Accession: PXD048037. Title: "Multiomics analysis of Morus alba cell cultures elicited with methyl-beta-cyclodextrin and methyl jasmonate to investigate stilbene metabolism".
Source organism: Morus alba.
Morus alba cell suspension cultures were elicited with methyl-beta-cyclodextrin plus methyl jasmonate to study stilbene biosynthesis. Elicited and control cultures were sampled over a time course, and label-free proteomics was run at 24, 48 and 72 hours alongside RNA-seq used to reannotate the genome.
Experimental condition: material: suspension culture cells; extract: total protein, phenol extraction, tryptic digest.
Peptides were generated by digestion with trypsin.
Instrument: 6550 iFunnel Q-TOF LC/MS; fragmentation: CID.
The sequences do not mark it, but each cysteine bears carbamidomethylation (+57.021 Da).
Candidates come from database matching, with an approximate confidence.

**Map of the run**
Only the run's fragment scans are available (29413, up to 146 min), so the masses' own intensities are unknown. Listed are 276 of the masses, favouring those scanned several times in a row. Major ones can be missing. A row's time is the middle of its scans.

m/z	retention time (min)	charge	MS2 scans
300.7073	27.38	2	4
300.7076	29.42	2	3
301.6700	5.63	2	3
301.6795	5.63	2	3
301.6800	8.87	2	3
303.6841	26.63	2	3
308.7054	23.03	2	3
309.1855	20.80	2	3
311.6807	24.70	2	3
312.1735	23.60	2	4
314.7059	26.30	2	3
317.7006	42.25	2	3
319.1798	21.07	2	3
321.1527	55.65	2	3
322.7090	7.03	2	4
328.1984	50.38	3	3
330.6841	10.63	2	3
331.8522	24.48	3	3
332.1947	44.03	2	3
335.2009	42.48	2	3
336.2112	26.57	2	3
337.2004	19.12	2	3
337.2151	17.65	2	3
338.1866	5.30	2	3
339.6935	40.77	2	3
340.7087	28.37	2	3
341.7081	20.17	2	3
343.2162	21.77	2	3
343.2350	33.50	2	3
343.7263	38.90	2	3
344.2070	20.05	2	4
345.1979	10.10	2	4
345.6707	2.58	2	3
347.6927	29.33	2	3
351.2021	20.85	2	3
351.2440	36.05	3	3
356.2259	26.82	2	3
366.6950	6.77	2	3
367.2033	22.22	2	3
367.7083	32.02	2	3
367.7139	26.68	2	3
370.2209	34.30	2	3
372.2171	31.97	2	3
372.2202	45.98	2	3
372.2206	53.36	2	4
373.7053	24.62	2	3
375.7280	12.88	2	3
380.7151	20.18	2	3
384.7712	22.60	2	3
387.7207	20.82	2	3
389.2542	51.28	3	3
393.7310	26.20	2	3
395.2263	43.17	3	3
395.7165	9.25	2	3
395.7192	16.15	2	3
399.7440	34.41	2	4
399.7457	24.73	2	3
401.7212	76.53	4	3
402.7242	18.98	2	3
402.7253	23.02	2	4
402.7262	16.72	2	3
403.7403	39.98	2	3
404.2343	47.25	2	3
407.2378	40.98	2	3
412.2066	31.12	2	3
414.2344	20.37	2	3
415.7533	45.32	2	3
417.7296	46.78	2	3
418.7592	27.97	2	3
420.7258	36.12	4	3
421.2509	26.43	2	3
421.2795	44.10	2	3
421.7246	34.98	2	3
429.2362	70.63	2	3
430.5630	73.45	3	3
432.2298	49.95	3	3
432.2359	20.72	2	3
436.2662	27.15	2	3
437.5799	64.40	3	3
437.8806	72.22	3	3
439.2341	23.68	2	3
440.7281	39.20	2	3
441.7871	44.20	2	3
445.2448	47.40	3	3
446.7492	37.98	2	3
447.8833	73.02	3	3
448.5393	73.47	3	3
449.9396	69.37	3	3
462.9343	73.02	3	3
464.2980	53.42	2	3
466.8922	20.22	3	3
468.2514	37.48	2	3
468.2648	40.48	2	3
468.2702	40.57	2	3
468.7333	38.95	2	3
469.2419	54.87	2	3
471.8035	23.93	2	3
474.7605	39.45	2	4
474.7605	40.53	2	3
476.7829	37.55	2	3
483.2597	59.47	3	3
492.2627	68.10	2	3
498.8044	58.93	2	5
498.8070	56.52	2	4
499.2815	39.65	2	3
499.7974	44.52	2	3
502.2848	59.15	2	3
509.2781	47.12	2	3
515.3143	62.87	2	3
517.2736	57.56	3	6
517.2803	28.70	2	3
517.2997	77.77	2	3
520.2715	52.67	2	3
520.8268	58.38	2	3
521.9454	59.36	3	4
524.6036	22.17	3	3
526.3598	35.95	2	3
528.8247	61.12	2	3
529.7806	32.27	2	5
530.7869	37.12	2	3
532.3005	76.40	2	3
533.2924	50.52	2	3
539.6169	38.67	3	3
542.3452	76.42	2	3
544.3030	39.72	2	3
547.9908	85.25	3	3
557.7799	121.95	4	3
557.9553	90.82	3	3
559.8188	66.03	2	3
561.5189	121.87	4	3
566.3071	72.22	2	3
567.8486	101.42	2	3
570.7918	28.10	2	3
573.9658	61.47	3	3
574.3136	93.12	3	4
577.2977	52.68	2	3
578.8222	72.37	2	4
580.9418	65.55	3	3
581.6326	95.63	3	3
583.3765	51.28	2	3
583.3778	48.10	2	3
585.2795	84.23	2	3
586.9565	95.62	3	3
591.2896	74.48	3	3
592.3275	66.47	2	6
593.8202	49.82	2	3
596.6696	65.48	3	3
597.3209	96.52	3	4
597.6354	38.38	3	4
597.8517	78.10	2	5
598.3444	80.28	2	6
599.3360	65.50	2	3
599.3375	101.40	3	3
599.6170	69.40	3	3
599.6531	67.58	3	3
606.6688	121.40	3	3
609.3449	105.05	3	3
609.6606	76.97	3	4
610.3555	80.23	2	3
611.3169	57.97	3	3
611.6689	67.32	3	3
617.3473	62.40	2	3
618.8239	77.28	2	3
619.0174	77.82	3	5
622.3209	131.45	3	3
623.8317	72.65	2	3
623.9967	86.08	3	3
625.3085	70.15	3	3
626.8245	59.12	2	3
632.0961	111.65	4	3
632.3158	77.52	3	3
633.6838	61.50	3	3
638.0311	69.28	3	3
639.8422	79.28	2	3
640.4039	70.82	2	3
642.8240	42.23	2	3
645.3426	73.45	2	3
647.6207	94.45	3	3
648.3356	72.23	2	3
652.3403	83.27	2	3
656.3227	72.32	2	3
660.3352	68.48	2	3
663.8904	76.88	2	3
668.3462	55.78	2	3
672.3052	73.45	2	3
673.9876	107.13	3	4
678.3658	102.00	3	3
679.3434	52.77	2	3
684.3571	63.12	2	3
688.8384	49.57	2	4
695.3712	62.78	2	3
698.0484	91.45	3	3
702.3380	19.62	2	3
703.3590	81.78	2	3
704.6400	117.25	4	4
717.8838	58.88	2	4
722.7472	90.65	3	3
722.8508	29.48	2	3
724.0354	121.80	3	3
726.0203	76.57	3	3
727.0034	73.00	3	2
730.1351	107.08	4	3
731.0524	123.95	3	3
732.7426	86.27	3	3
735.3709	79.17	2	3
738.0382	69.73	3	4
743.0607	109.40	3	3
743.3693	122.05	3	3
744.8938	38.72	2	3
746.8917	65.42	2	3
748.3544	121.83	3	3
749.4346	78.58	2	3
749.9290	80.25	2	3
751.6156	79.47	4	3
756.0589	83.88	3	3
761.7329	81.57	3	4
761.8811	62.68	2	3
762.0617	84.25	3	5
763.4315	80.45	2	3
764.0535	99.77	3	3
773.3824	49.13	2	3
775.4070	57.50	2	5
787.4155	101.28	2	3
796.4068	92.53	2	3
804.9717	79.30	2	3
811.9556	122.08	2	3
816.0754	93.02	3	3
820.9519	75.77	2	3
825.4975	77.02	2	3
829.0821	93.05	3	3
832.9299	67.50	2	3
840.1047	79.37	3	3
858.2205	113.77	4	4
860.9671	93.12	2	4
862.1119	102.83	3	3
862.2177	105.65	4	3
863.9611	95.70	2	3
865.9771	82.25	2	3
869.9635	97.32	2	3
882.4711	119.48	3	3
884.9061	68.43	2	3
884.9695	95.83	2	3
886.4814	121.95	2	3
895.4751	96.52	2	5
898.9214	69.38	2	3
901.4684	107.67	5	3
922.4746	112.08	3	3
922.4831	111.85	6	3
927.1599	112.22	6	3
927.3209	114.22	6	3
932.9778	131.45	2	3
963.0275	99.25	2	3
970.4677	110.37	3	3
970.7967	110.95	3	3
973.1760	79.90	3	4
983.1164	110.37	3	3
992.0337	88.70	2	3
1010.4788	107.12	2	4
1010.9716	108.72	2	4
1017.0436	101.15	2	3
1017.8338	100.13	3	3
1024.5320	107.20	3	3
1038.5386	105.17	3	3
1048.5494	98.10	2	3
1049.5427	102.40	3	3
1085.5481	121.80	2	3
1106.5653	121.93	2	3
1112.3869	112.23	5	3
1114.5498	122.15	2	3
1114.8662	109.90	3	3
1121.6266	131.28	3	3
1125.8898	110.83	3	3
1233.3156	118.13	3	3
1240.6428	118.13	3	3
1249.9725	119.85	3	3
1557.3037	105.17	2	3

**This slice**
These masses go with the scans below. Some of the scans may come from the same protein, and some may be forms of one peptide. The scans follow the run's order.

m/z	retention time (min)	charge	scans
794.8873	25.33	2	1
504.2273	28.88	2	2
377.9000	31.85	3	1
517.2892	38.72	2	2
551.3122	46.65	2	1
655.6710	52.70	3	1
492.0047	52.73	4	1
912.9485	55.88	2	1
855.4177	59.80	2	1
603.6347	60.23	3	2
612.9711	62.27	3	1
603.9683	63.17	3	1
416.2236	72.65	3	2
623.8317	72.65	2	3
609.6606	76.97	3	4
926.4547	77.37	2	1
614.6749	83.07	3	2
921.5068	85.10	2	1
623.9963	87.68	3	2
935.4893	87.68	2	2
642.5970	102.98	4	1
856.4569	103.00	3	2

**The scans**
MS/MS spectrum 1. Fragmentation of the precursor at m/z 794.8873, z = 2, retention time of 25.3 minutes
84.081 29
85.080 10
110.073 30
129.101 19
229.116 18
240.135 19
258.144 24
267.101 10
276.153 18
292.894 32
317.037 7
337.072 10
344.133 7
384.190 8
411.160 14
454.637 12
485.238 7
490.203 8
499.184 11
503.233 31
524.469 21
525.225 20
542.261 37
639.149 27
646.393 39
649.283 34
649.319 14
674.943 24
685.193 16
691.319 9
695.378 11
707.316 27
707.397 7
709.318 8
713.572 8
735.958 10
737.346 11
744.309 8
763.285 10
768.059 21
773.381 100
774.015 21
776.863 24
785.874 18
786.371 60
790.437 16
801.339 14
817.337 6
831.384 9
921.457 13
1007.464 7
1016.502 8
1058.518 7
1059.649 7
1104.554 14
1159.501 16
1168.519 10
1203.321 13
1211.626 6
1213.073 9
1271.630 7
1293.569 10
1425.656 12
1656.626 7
Fragment annotation:
84.081 imm. K-NH3
110.073 imm. H
129.101 y1-H2O
258.144 y2-H2O
276.153 y2
384.190 b4-H2O
785.874 precursor-H2O^2
786.371 precursor-NH3^2
790.437 y6
921.457 y7
1058.518 y8
1425.656 b12-NH3
Best match: VTNSEHMTELK(+43.01)EK
Chance of being right: 35%
Other possibilities: anything else (prob. 65%)
Source protein: Chalcone synthase 3 (CHS3, A0A0M3STX2, Morus alba), if the peptide is right

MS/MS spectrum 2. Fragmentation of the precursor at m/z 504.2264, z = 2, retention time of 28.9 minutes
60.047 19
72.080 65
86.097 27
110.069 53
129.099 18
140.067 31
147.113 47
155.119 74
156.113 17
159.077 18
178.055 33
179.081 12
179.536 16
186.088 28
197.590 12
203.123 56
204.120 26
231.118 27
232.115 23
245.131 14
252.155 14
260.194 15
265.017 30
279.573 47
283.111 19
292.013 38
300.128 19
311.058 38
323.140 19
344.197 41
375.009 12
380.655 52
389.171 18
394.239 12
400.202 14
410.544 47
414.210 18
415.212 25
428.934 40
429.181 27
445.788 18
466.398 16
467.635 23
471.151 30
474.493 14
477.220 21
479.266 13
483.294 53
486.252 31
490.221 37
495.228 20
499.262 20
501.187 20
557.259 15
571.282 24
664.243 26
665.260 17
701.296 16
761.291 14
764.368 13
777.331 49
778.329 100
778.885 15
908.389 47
Fragment annotation:
72.080 imm. V
86.097 imm. L/I
110.069 imm. H
203.123 a2
231.118 b2
344.197 b3
380.655 y6-NH3^2
389.171 y6^2
414.210 int. LYH
415.212 b7^2
495.228 precursor-H2O^2
501.187 y4
664.243 y5
777.331 y6
908.389 y7
Best match: VMLYHQGC
Chance of being right: 95%
Source protein: Chalcone synthase 3 (CHS3, A0A0M3STX2, Morus alba)

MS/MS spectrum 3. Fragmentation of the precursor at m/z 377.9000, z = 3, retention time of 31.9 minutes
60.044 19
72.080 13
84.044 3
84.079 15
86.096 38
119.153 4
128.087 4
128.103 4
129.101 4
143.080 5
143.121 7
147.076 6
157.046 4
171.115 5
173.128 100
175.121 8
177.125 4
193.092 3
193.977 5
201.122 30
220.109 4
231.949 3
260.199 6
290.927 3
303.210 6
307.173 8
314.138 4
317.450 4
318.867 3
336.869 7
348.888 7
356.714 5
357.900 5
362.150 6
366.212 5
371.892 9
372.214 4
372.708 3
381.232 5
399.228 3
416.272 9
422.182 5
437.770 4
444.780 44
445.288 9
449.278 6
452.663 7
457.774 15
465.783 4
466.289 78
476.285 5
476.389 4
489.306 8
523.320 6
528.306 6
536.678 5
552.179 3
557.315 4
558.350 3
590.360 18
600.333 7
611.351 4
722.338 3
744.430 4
Fragment annotation:
60.044 a1
72.080 imm. V
84.079 imm. K-NH3
86.096 imm. L/I
173.128 a2
175.121 y1
201.122 b2
303.210 y2
348.888 y9^3
371.892 precursor-H2O^3
372.214 precursor-NH3^3
381.232 y6^2
437.770 y7^2
457.774 y8-NH3^2
466.289 y8^2
489.306 y4
590.360 y5
744.430 y6-NH3
Best match: SLGLK(+43.01)TSVKR
Chance of being right: 90%
Source protein: Chalcone synthase 3 (CHS3, A0A0M3STX2, Morus alba)

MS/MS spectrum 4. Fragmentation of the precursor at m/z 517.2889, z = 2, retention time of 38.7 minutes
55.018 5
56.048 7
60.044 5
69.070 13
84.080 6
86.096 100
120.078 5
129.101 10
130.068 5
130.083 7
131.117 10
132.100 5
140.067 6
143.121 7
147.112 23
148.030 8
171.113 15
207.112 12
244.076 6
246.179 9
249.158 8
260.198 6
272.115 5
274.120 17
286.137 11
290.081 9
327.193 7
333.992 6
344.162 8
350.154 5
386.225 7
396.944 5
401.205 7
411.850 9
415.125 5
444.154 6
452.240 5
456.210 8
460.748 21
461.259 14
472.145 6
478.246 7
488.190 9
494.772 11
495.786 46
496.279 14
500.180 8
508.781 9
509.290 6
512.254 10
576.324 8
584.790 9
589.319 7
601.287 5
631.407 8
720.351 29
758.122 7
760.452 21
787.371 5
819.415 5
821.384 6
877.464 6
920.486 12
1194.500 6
Fragment annotation:
60.044 imm. S
84.080 imm. K-NH3
86.096 imm. L/I
129.101 y1-H2O
130.083 y1-NH3
147.112 y1
260.198 y2
274.120 b2
452.240 y7-NH3^2
460.748 y7^2
508.781 precursor-NH3^2
631.407 y5
760.452 y6
920.486 y7
Best match: ICEK(+43.01)SLIK
Chance of being right: 85%
Other possibilities: anything else (prob. 15%)
Source protein: Chalcone synthase 3 (CHS3, A0A0M3STX2, Morus alba)

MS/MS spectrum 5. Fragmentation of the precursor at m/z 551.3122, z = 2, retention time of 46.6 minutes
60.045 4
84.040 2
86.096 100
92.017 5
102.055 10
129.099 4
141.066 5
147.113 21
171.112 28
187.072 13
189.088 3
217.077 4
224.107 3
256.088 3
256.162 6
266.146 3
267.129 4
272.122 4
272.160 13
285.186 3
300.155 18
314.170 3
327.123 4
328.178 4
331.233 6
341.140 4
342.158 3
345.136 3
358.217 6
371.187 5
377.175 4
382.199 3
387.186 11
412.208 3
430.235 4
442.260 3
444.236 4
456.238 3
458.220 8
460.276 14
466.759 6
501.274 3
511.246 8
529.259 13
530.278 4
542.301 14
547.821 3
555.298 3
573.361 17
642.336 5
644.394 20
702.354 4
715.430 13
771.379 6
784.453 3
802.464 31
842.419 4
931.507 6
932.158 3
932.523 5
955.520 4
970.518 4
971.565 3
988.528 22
Fragment annotation:
60.045 imm. S
86.096 imm. L/I
102.055 imm. E
147.113 y1
171.112 b2
187.072 int. GE
272.160 a3
300.155 b3
314.170 int. AIE
331.233 y3
345.136 int. GESA
358.217 y7^2
387.186 b4
442.260 y4-H2O
458.220 b5
460.276 y4
511.246 b6-H2O
529.259 b6
542.301 precursor-H2O^2
573.361 y5
642.336 b7
644.394 y6
715.430 y7
771.379 b8
784.453 y8-H2O
802.464 y8
842.419 b9
931.507 y9
955.520 b10
970.518 y10-H2O
988.528 y10
Best match: LGESAAIEALK
Chance of being right: 50%
Other possibilities: LGESAAIEAIK (prob. 50%)
Mass alone cannot separate the I and L versions.
Source protein: Chalcone synthase 3 (CHS3, A0A0M3STX2, Morus alba)

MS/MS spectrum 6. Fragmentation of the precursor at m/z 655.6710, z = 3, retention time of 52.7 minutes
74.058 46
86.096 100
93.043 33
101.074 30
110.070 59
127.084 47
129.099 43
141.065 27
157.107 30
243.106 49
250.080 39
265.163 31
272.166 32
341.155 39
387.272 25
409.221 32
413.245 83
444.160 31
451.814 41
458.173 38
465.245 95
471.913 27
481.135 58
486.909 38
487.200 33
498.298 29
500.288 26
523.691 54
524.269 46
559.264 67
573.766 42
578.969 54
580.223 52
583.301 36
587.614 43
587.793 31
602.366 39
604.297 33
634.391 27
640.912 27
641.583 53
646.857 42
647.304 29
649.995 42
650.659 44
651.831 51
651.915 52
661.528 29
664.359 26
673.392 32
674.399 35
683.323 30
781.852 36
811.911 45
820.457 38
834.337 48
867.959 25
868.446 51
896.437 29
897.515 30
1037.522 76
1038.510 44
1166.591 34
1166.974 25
Fragment annotation:
86.096 imm. L/I
110.070 imm. H
157.107 y1-H2O
387.272 y3
583.301 y11^2
602.366 y6
649.995 precursor-NH3^3
651.831 y12^2
673.392 y7
820.457 y8
896.437 y16-NH3^2
1037.522 y10
Best match: RVMLYHQGCFAGGTVLR
Chance of being right: 90%
Source protein: Chalcone synthase 3 (CHS3, A0A0M3STX2, Morus alba)

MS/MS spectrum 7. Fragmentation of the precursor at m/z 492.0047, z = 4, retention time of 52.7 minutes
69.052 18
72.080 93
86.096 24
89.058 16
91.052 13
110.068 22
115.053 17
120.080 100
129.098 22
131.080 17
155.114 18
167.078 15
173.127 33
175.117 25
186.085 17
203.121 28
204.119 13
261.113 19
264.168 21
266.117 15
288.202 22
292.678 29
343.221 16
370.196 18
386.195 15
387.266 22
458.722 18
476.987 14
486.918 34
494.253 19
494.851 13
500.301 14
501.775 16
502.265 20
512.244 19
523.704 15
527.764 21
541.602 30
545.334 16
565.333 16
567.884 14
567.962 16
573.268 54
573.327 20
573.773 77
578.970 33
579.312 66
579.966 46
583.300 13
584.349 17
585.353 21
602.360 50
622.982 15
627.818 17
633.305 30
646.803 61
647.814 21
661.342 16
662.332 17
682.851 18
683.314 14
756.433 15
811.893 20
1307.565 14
The same neutral mass as scan 6, in a different charge state and at about the same time. Recurring here: that scan's y3, y6 and y11^2.
Fragment annotation:
72.080 imm. V
86.096 imm. L/I
110.068 imm. H
120.080 b2-NH3^2
175.117 y1
186.085 int. AGG
264.168 y5-H2O^2
288.202 y2
292.678 y6-H2O^2
370.196 b3-NH3
387.266 y3
500.301 b4
545.334 y5
573.268 b9^2
583.300 y11^2
584.349 y6-H2O
602.360 y6
646.803 b10^2
Best match: RVMLYHQGCFAGGTVLR
Chance of being right: 99%
Source protein: Chalcone synthase 3 (CHS3, A0A0M3STX2, Morus alba)

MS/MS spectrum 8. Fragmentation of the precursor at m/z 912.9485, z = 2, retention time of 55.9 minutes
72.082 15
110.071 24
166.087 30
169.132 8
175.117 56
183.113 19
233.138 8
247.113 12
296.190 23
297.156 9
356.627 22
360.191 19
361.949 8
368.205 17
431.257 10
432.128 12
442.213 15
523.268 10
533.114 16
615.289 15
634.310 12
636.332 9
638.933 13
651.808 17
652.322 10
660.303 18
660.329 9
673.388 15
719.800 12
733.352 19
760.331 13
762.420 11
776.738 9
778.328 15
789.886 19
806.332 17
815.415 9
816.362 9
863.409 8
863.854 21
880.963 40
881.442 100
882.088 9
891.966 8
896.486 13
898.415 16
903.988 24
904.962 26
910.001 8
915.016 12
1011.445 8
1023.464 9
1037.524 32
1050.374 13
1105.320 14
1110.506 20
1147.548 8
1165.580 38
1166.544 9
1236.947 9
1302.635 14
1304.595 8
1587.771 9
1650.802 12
Fragment annotation:
72.082 imm. V
110.071 imm. H
175.117 y1
183.113 b2-CH4SO
247.113 b2
360.191 b3
523.268 b4
660.329 b5
673.388 y7
733.352 y13^2
760.331 b14-H2O^2
789.886 y14^2
863.409 y15^2
1037.524 y10
1147.548 y11-H2O
1165.580 y11
1302.635 y12
1650.802 b15
Best match: VM(+15.99)LYHQGCFAGGTVLR
Chance of being right: 99%
Source protein: Chalcone synthase 3 (CHS3, A0A0M3STX2, Morus alba)

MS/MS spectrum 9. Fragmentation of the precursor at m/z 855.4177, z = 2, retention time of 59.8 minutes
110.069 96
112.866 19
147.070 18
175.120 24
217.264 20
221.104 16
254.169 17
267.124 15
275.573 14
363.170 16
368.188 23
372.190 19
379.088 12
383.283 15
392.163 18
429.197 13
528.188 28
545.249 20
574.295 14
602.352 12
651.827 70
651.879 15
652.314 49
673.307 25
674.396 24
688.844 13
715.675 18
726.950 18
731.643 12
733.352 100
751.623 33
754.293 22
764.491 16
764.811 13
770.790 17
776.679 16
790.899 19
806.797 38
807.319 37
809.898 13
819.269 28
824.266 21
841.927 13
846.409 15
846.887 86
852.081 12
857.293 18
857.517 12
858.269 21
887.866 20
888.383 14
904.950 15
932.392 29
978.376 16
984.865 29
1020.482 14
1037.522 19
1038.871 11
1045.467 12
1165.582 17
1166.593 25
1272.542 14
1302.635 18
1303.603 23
Compared with scan 6, the neutral mass is about 255.17 Da lighter. Shared peaks include that scan's y6, y10 and y12^2.
Fragment annotation:
110.069 imm. H
175.120 y1
545.249 b4
574.295 y11-H2O^2
602.352 y6
651.827 y12^2
673.307 b5
733.352 y13^2
846.409 precursor-H2O^2
846.887 precursor-NH3^2
1020.482 y10-NH3
1037.522 y10
1165.582 y11
1302.635 y12
Best match: MLYHQGCFAGGTVLR
Chance of being right: 85%
Other possibilities: anything else (prob. 15%)
Source protein: Chalcone synthase 3 (CHS3, A0A0M3STX2, Morus alba)

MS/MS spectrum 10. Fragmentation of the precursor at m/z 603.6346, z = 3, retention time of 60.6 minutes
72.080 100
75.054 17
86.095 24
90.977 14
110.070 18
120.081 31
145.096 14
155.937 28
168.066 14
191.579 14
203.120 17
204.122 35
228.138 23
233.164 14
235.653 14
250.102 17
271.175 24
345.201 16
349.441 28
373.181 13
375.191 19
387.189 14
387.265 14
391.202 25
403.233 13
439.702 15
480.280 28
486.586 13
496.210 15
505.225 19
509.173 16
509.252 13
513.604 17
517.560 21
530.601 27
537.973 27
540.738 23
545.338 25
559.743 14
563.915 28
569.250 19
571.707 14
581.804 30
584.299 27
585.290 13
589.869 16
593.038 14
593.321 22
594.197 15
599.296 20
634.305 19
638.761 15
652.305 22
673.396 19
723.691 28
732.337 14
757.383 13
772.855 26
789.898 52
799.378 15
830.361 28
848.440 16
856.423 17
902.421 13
Fragment annotation:
72.080 imm. V
86.095 imm. L/I
110.070 imm. H
120.081 imm. F
203.120 a2
235.653 y4-H2O^2
271.175 y2-NH3
387.265 y3
545.338 y5
559.743 b9-H2O^2
673.396 y7
789.898 y14^2
Best match: VMLYHQGCFAGGTVLR
Chance of being right: 90%
Source protein: Chalcone synthase 3 (CHS3, A0A0M3STX2, Morus alba)

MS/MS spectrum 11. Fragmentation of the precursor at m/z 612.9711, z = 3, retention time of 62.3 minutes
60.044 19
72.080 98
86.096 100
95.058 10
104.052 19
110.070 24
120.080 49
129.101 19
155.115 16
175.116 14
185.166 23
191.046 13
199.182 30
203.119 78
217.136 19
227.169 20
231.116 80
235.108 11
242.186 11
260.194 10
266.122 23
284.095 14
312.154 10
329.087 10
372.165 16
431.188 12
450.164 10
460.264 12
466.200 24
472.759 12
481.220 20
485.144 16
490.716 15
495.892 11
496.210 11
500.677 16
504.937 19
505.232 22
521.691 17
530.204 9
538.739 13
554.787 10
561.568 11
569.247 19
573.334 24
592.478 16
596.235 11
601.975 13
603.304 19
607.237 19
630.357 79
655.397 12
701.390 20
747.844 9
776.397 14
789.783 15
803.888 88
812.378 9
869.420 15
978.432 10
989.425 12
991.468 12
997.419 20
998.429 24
Fragment annotation:
72.080 imm. V
86.096 imm. L/I
104.052 imm. M
110.070 imm. H
120.080 imm. F
175.116 y1
203.119 a2
231.116 b2
266.122 int. HQ
573.334 y5
630.357 y6
701.390 y7
803.888 y14^2
812.378 b7-NH3
869.420 y15^2
989.425 b8
991.468 y9-NH3
Best match: VMLYHQGCFAGGT(+27.99)VLR
Chance of being right: 35%
Other possibilities: anything else (prob. 65%)
Source protein: Chalcone synthase 3 (CHS3, A0A0M3STX2, Morus alba), if the peptide is right

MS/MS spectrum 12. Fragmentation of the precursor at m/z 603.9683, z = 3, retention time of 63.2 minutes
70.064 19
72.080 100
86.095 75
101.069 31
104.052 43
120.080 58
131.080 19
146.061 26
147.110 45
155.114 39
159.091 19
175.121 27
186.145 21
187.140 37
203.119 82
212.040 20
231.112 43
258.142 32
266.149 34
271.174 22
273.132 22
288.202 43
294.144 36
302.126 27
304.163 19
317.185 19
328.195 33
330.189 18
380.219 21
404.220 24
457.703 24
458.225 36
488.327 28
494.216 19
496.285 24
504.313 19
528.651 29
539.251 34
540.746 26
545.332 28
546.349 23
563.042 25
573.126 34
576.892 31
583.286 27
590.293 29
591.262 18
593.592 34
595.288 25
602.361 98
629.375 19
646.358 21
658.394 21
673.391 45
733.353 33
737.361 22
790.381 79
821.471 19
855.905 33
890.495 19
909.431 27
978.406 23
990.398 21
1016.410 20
Relative to scan 10, the neutral mass is about 1.00 Da heavier. Shared peaks include that scan's y5 and y7. Shifted by that mass, divided by the ion's charge: scan 10's y14^2 to 790.381.
Fragment annotation:
72.080 imm. V
86.095 imm. L/I
104.052 imm. M
120.080 imm. F
175.121 y1
203.119 a2
231.112 b2
258.142 int. GTV
271.174 y2-NH3
288.202 y2
328.195 y7-H2O^2
488.327 y4
545.332 y5
602.361 y6
673.391 y7
790.381 y14^2
855.905 y15^2
990.398 b8
Best match: VMLYHQ(+0.98)GCFAGGTVLR
Chance of being right: 60%
Other possibilities: VMLYHQGCFAGGTVLR with an M+1 precursor (prob. 25%); anything else (prob. 15%)
The 1 Da shift has two readings: isotope or deamidation.
Source protein: Chalcone synthase 3 (CHS3, A0A0M3STX2, Morus alba)

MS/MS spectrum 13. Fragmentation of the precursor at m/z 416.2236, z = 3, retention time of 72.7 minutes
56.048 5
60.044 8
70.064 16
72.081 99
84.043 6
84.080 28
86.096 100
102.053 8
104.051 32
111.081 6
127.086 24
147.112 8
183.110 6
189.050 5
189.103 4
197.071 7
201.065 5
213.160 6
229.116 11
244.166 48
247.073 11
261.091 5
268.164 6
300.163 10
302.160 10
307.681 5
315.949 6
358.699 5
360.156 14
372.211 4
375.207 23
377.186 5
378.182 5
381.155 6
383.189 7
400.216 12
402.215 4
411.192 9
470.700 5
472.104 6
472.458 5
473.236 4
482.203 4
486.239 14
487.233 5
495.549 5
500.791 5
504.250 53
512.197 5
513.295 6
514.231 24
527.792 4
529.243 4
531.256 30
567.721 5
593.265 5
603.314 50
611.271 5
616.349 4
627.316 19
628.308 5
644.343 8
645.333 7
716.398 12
Fragment annotation:
70.064 imm. P
72.081 imm. V
84.043 imm. E-H2O
84.080 imm. K-NH3
86.096 imm. L/I
102.053 imm. E
104.051 imm. M
147.112 y1
213.160 int. IV
229.116 int. DL
244.166 y2
247.073 b2
261.091 int. EM
302.160 y5^2
358.699 y6^2
360.156 b3
372.211 b6^2
375.207 y3
400.216 int. DLK(+43.01)
486.239 y4-H2O
500.791 y8^2
504.250 y4
514.231 b4-NH3
531.256 b4
603.314 y5
616.349 a5
627.316 b5-NH3
644.343 b5
716.398 y6
Best match: MDLK(+43.01)IVEMPK
Chance of being right: 45%
Other possibilities: MDLK(+43.01)LVEMPK (prob. 45%)
Mass alone cannot separate the I and L versions.
Source protein: Chalcone synthase 3 (CHS3, A0A0M3STX2, Morus alba)

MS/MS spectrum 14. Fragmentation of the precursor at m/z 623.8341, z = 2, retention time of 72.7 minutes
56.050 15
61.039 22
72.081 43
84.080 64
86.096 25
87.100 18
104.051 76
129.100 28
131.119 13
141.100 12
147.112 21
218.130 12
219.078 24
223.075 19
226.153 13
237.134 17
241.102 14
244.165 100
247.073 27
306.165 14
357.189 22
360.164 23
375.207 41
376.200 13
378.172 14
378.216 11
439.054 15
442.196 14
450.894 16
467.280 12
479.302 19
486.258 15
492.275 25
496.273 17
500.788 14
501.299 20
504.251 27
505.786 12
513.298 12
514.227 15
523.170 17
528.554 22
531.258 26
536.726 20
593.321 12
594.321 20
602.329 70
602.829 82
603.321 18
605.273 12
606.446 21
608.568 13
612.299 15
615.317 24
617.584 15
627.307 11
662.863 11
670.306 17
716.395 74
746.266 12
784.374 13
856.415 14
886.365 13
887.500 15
Fragment annotation:
72.081 imm. V
84.080 imm. K-NH3
86.096 imm. L/I
104.051 imm. M
147.112 y1
219.078 a2
226.153 y2-H2O
244.165 y2
247.073 b2
360.164 b3
375.207 y3
492.275 y8-NH3^2
500.788 y8^2
504.251 y4
514.227 b4-NH3
531.258 b4
603.321 y5
615.317 precursor-NH3^2
627.307 b5-NH3
716.395 y6
887.500 y7
Best match: MDLK(+43.01)IVEMPK
Chance of being right: 45%
Other possibilities: MDLK(+43.01)LVEMPK (prob. 45%)
Mass alone cannot separate the I and L versions.
Source protein: Chalcone synthase 3 (CHS3, A0A0M3STX2, Morus alba)

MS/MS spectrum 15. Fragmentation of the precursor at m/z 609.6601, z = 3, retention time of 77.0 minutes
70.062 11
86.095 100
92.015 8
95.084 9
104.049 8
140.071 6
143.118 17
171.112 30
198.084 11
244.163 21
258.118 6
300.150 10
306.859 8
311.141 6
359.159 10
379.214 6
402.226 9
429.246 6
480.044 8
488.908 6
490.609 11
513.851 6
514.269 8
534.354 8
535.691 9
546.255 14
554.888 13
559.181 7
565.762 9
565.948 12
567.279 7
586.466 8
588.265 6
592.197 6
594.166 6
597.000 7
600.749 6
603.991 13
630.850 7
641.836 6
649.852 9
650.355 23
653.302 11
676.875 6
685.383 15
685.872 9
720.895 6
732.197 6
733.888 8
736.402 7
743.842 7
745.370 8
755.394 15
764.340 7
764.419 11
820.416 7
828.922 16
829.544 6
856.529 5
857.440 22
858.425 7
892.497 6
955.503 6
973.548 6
Fragment annotation:
70.062 imm. P
86.095 imm. L/I
143.118 a2
171.112 b2
244.163 y2
300.150 b3
429.246 y4
603.991 precursor-NH3^3
649.852 y11^2
676.875 y12-NH3^2
685.383 y12^2
720.895 y13^2
755.394 y14-H2O^2
764.419 y14^2
820.416 y15-NH3^2
828.922 y15^2
857.440 y16^2
955.503 b10
Best match: LGESAAIEALKEWGQPK
Chance of being right: 50%
Other possibilities: LGESAAIEAIKEWGQPK (prob. 50%)
Mass alone cannot separate the I and L versions.
Source protein: Chalcone synthase 3 (CHS3, A0A0M3STX2, Morus alba)

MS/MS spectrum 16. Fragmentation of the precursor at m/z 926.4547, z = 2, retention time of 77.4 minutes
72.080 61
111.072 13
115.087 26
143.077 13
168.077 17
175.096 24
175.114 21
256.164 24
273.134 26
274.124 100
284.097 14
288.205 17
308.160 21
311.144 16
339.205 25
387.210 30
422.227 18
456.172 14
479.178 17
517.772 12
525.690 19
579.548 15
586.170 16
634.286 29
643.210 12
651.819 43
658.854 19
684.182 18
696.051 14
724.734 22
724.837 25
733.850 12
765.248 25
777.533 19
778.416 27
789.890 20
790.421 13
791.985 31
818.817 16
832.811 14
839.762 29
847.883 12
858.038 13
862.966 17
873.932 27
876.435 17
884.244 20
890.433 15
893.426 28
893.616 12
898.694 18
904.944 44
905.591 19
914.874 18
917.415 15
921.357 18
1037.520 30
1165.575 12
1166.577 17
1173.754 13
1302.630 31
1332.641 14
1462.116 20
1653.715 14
Fragment annotation:
72.080 imm. V
115.087 a1
274.124 b2
288.205 y2
387.210 b3
651.819 y12^2
724.837 y13-NH3^2
789.890 y14^2
1037.520 y10
1165.575 y11
1166.577 y11+i
1302.630 y12
Best match: (+43.01)-VMLYHQGCFAGGTVLR
Chance of being right: 35%
Other possibilities: anything else (prob. 65%)
Source protein: Chalcone synthase 3 (CHS3, A0A0M3STX2, Morus alba), if the peptide is right

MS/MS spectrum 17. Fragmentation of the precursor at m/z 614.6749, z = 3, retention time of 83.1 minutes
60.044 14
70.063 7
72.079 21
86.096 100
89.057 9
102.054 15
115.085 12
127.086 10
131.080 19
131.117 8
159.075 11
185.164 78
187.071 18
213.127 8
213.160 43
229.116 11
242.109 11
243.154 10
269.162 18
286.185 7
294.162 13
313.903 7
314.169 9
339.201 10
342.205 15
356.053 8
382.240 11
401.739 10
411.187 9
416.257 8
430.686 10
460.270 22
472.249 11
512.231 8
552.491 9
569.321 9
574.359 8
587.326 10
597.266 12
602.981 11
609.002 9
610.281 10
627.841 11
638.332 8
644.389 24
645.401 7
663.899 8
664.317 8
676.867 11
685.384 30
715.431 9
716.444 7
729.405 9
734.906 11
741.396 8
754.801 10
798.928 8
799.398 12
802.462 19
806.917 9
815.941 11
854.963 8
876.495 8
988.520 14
Fragment annotation:
60.044 imm. S
70.063 imm. P
72.079 imm. V
86.096 imm. L/I
102.054 imm. E
131.080 int. SA-CO
159.075 int. SA
185.164 a2
187.071 int. GE
213.160 b2
229.116 int. VE
314.169 int. AIE
342.205 b3
382.240 int. PK(+43.01)L
401.739 y8^2
460.270 y4
609.002 precursor-NH3^3
627.841 y12-H2O^2
644.389 y6
676.867 y13-NH3^2
685.384 y13^2
715.431 y7
741.396 b6
802.462 y8
806.917 y15-NH3^2
988.520 y10
Best match: IVEMPK(+43.01)LGESAAIEALK
Chance of being right: 45%
Other possibilities: LVEMPK(+43.01)LGESAAIEAIK (prob. 45%)
Mass alone cannot separate the I and L versions.
Source protein: Chalcone synthase 3 (CHS3, A0A0M3STX2, Morus alba)

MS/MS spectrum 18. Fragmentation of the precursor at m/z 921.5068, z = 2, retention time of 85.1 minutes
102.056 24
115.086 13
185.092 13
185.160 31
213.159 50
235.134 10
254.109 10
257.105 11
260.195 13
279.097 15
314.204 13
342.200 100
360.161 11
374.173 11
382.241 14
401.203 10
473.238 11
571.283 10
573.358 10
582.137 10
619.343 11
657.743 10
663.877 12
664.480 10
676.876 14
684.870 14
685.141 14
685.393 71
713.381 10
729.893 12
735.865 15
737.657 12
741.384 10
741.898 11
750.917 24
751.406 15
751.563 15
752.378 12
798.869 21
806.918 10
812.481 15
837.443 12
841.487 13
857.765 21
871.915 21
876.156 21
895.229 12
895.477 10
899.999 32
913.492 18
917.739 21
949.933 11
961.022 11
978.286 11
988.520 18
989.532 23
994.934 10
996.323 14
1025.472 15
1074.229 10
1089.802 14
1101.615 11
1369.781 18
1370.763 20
Fragment annotation:
102.056 imm. E
213.159 b2
260.195 y2
314.204 a3
342.200 b3
382.241 int. PK(+43.01)L
473.238 b4
573.358 y5
676.876 y13-NH3^2
685.393 y13^2
741.384 b6
741.898 y14-H2O^2
750.917 y14^2
806.918 y15-NH3^2
837.443 b7-NH3
913.492 y9-H2O
988.520 y10
1101.615 y11
1369.781 y13
Best match: IVEMPK(+43.01)LGESAAIEALK
Chance of being right: 20%
Other possibilities: LVEMPK(+43.01)LGESAAIEAIK (prob. 20%); anything else (prob. 60%)
Mass alone cannot separate the I and L versions.
Source protein: Chalcone synthase 3 (CHS3, A0A0M3STX2, Morus alba), if the peptide is right

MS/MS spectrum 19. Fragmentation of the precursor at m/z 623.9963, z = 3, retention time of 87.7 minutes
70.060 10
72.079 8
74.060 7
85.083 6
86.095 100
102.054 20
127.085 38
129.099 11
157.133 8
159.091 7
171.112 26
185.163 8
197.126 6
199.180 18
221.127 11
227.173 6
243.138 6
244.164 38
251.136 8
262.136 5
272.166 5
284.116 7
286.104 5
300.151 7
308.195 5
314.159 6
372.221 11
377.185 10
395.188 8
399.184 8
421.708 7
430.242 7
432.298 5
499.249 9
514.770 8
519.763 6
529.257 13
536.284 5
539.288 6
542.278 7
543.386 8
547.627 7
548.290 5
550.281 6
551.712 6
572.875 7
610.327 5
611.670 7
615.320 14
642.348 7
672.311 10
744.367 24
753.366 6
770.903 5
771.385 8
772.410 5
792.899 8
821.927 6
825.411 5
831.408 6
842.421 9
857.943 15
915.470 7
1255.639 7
Fragment annotation:
74.060 y1^2
86.095 imm. L/I
102.054 imm. E
159.091 imm. W
171.112 b2
244.164 y2
272.166 a3
300.151 b3
372.221 y3
514.770 y8^2
529.257 b6
615.320 y5
642.348 b7
744.367 y6
753.366 b8-H2O
771.385 b8
842.421 b9
915.470 y7
1255.639 b12
Best match: LGESAAIEALK(+43.01)EWGQPK
Chance of being right: 45%
Other possibilities: LGESAAIEAIK(+43.01)EWGQPK (prob. 45%)
Mass alone cannot separate the I and L versions.
Source protein: Chalcone synthase 3 (CHS3, A0A0M3STX2, Morus alba)

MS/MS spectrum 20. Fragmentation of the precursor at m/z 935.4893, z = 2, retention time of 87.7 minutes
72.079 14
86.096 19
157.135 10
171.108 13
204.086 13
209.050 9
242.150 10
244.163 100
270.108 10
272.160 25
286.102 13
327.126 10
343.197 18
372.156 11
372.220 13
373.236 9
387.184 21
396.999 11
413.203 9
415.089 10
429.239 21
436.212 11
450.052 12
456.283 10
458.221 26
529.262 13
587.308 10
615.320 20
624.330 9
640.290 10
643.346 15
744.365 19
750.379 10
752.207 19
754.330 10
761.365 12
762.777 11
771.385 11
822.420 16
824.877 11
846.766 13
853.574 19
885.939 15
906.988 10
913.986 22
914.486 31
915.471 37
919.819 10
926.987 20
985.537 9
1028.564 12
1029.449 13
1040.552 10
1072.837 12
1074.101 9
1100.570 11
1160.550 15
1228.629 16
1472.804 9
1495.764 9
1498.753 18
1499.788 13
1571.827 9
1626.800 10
Fragment annotation:
86.096 imm. L/I
244.163 y2
272.160 a3
343.197 int. SAAI
372.220 y3
387.184 b4
429.239 y4
458.221 b5
529.262 b6
615.320 y5
624.330 b7-H2O
744.365 y6
771.385 b8
915.471 y7
926.987 precursor-NH3^2
1028.564 y8
1228.629 y10
1498.753 b14
1626.800 b15
Best match: LGESAAIEALK(+43.01)EWGQPK
Chance of being right: 45%
Other possibilities: LGESAAIEAIK(+43.01)EWGQPK (prob. 45%)
Mass alone cannot separate the I and L versions.
Source protein: Chalcone synthase 3 (CHS3, A0A0M3STX2, Morus alba)

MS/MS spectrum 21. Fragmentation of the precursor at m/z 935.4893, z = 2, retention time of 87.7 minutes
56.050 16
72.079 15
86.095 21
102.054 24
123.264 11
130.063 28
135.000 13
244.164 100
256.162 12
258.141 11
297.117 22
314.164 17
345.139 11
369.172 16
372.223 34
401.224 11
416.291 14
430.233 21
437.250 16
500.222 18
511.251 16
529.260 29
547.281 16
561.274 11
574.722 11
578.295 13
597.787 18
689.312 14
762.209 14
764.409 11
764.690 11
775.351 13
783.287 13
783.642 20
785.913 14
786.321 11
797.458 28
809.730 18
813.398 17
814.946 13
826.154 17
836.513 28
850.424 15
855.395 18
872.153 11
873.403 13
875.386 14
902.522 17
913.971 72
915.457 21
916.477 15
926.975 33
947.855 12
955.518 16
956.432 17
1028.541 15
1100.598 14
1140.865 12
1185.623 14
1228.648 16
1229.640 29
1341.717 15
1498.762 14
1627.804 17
Fragment annotation:
86.095 imm. L/I
102.054 imm. E
244.164 y2
345.139 int. GESA
369.172 b4-H2O
372.223 y3
511.251 b6-H2O
529.260 b6
785.913 y14^2
850.424 y15^2
915.457 y7
926.975 precursor-NH3^2
955.518 b10
1028.541 y8
1228.648 y10
1341.717 y11
1498.762 b14
Best match: LGESAAIEALK(+43.01)EWGQPK
Chance of being right: 40%
Other possibilities: LGESAAIEAIK(+43.01)EWGQPK (prob. 40%); anything else (prob. 20%)
Mass alone cannot separate the I and L versions.
Source protein: Chalcone synthase 3 (CHS3, A0A0M3STX2, Morus alba), if the peptide is right

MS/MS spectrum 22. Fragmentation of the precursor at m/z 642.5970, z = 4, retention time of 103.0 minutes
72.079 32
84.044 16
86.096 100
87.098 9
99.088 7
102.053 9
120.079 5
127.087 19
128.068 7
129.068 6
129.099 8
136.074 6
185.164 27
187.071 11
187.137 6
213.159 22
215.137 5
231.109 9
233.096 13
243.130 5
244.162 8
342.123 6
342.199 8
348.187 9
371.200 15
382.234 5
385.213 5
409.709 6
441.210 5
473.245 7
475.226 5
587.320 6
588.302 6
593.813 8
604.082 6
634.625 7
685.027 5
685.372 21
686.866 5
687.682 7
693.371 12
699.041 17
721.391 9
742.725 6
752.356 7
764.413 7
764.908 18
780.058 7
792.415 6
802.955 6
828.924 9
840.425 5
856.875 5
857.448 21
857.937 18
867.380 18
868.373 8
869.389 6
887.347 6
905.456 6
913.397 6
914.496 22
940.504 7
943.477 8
Fragment annotation: no assignments
Best match: no confident match

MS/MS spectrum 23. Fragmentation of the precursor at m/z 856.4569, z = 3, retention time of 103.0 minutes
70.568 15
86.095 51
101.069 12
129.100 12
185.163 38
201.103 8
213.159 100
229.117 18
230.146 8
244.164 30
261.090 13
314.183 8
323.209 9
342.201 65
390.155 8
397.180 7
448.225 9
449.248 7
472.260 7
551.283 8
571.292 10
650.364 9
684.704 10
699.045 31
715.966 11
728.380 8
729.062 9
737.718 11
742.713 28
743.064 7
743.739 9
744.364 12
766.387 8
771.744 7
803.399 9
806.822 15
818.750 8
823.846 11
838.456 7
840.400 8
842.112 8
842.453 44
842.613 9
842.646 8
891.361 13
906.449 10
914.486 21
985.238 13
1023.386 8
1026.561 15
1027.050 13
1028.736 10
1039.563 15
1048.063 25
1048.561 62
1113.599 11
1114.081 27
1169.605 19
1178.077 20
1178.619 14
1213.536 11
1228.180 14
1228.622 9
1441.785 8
Fragment annotation: no assignments
Best match: unknown

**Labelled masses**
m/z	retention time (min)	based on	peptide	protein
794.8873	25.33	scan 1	VTNSEHMTELK(+43.01)EK (only a guess)	CHS3, if the peptide is right
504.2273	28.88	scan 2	VMLYHQGC	CHS3
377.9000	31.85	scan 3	SLGLK(+43.01)TSVKR	CHS3
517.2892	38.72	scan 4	ICEK(+43.01)SLIK	CHS3
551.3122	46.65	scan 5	LGESAAIEALK (I or L uncertain)	CHS3
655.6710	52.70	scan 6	RVMLYHQGCFAGGTVLR	CHS3
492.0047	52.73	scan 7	RVMLYHQGCFAGGTVLR	CHS3
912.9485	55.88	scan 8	VM(+15.99)LYHQGCFAGGTVLR	CHS3
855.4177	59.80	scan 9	MLYHQGCFAGGTVLR	CHS3
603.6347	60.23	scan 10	VMLYHQGCFAGGTVLR	CHS3
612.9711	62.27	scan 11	VMLYHQGCFAGGT(+27.99)VLR (only a guess)	CHS3, if the peptide is right
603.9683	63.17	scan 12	VMLYHQ(+0.98)GCFAGGTVLR (uncertain)	CHS3
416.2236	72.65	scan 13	MDLK(+43.01)IVEMPK (I or L uncertain)	CHS3
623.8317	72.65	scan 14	MDLK(+43.01)IVEMPK (I or L uncertain)	CHS3
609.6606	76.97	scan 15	LGESAAIEALKEWGQPK (I or L uncertain)	CHS3
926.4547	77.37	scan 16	(+43.01)-VMLYHQGCFAGGTVLR (only a guess)	CHS3, if the peptide is right
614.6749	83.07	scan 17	IVEMPK(+43.01)LGESAAIEALK (I or L uncertain)	CHS3
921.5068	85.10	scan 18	IVEMPK(+43.01)LGESAAIEALK (only a guess)	CHS3, if the peptide is right
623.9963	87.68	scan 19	LGESAAIEALK(+43.01)EWGQPK (I or L uncertain)	CHS3
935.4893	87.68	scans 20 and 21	LGESAAIEALK(+43.01)EWGQPK (I or L uncertain)	CHS3
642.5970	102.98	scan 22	unassigned	-
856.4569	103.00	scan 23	unassigned	-

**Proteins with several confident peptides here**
- Scans 2, 3, 4, 5, 6, 7, 8, 9, 10, 12, 13, 14, 15, 17, 19 and 20: 10 peptides of Chalcone synthase 3 (CHS3, A0A0M3STX2, Morus alba). These scans cover residues 65-72, 101-127 and 153-178 of its 399 residues. Scans 1, 11, 16, 18 and 21 may belong here too.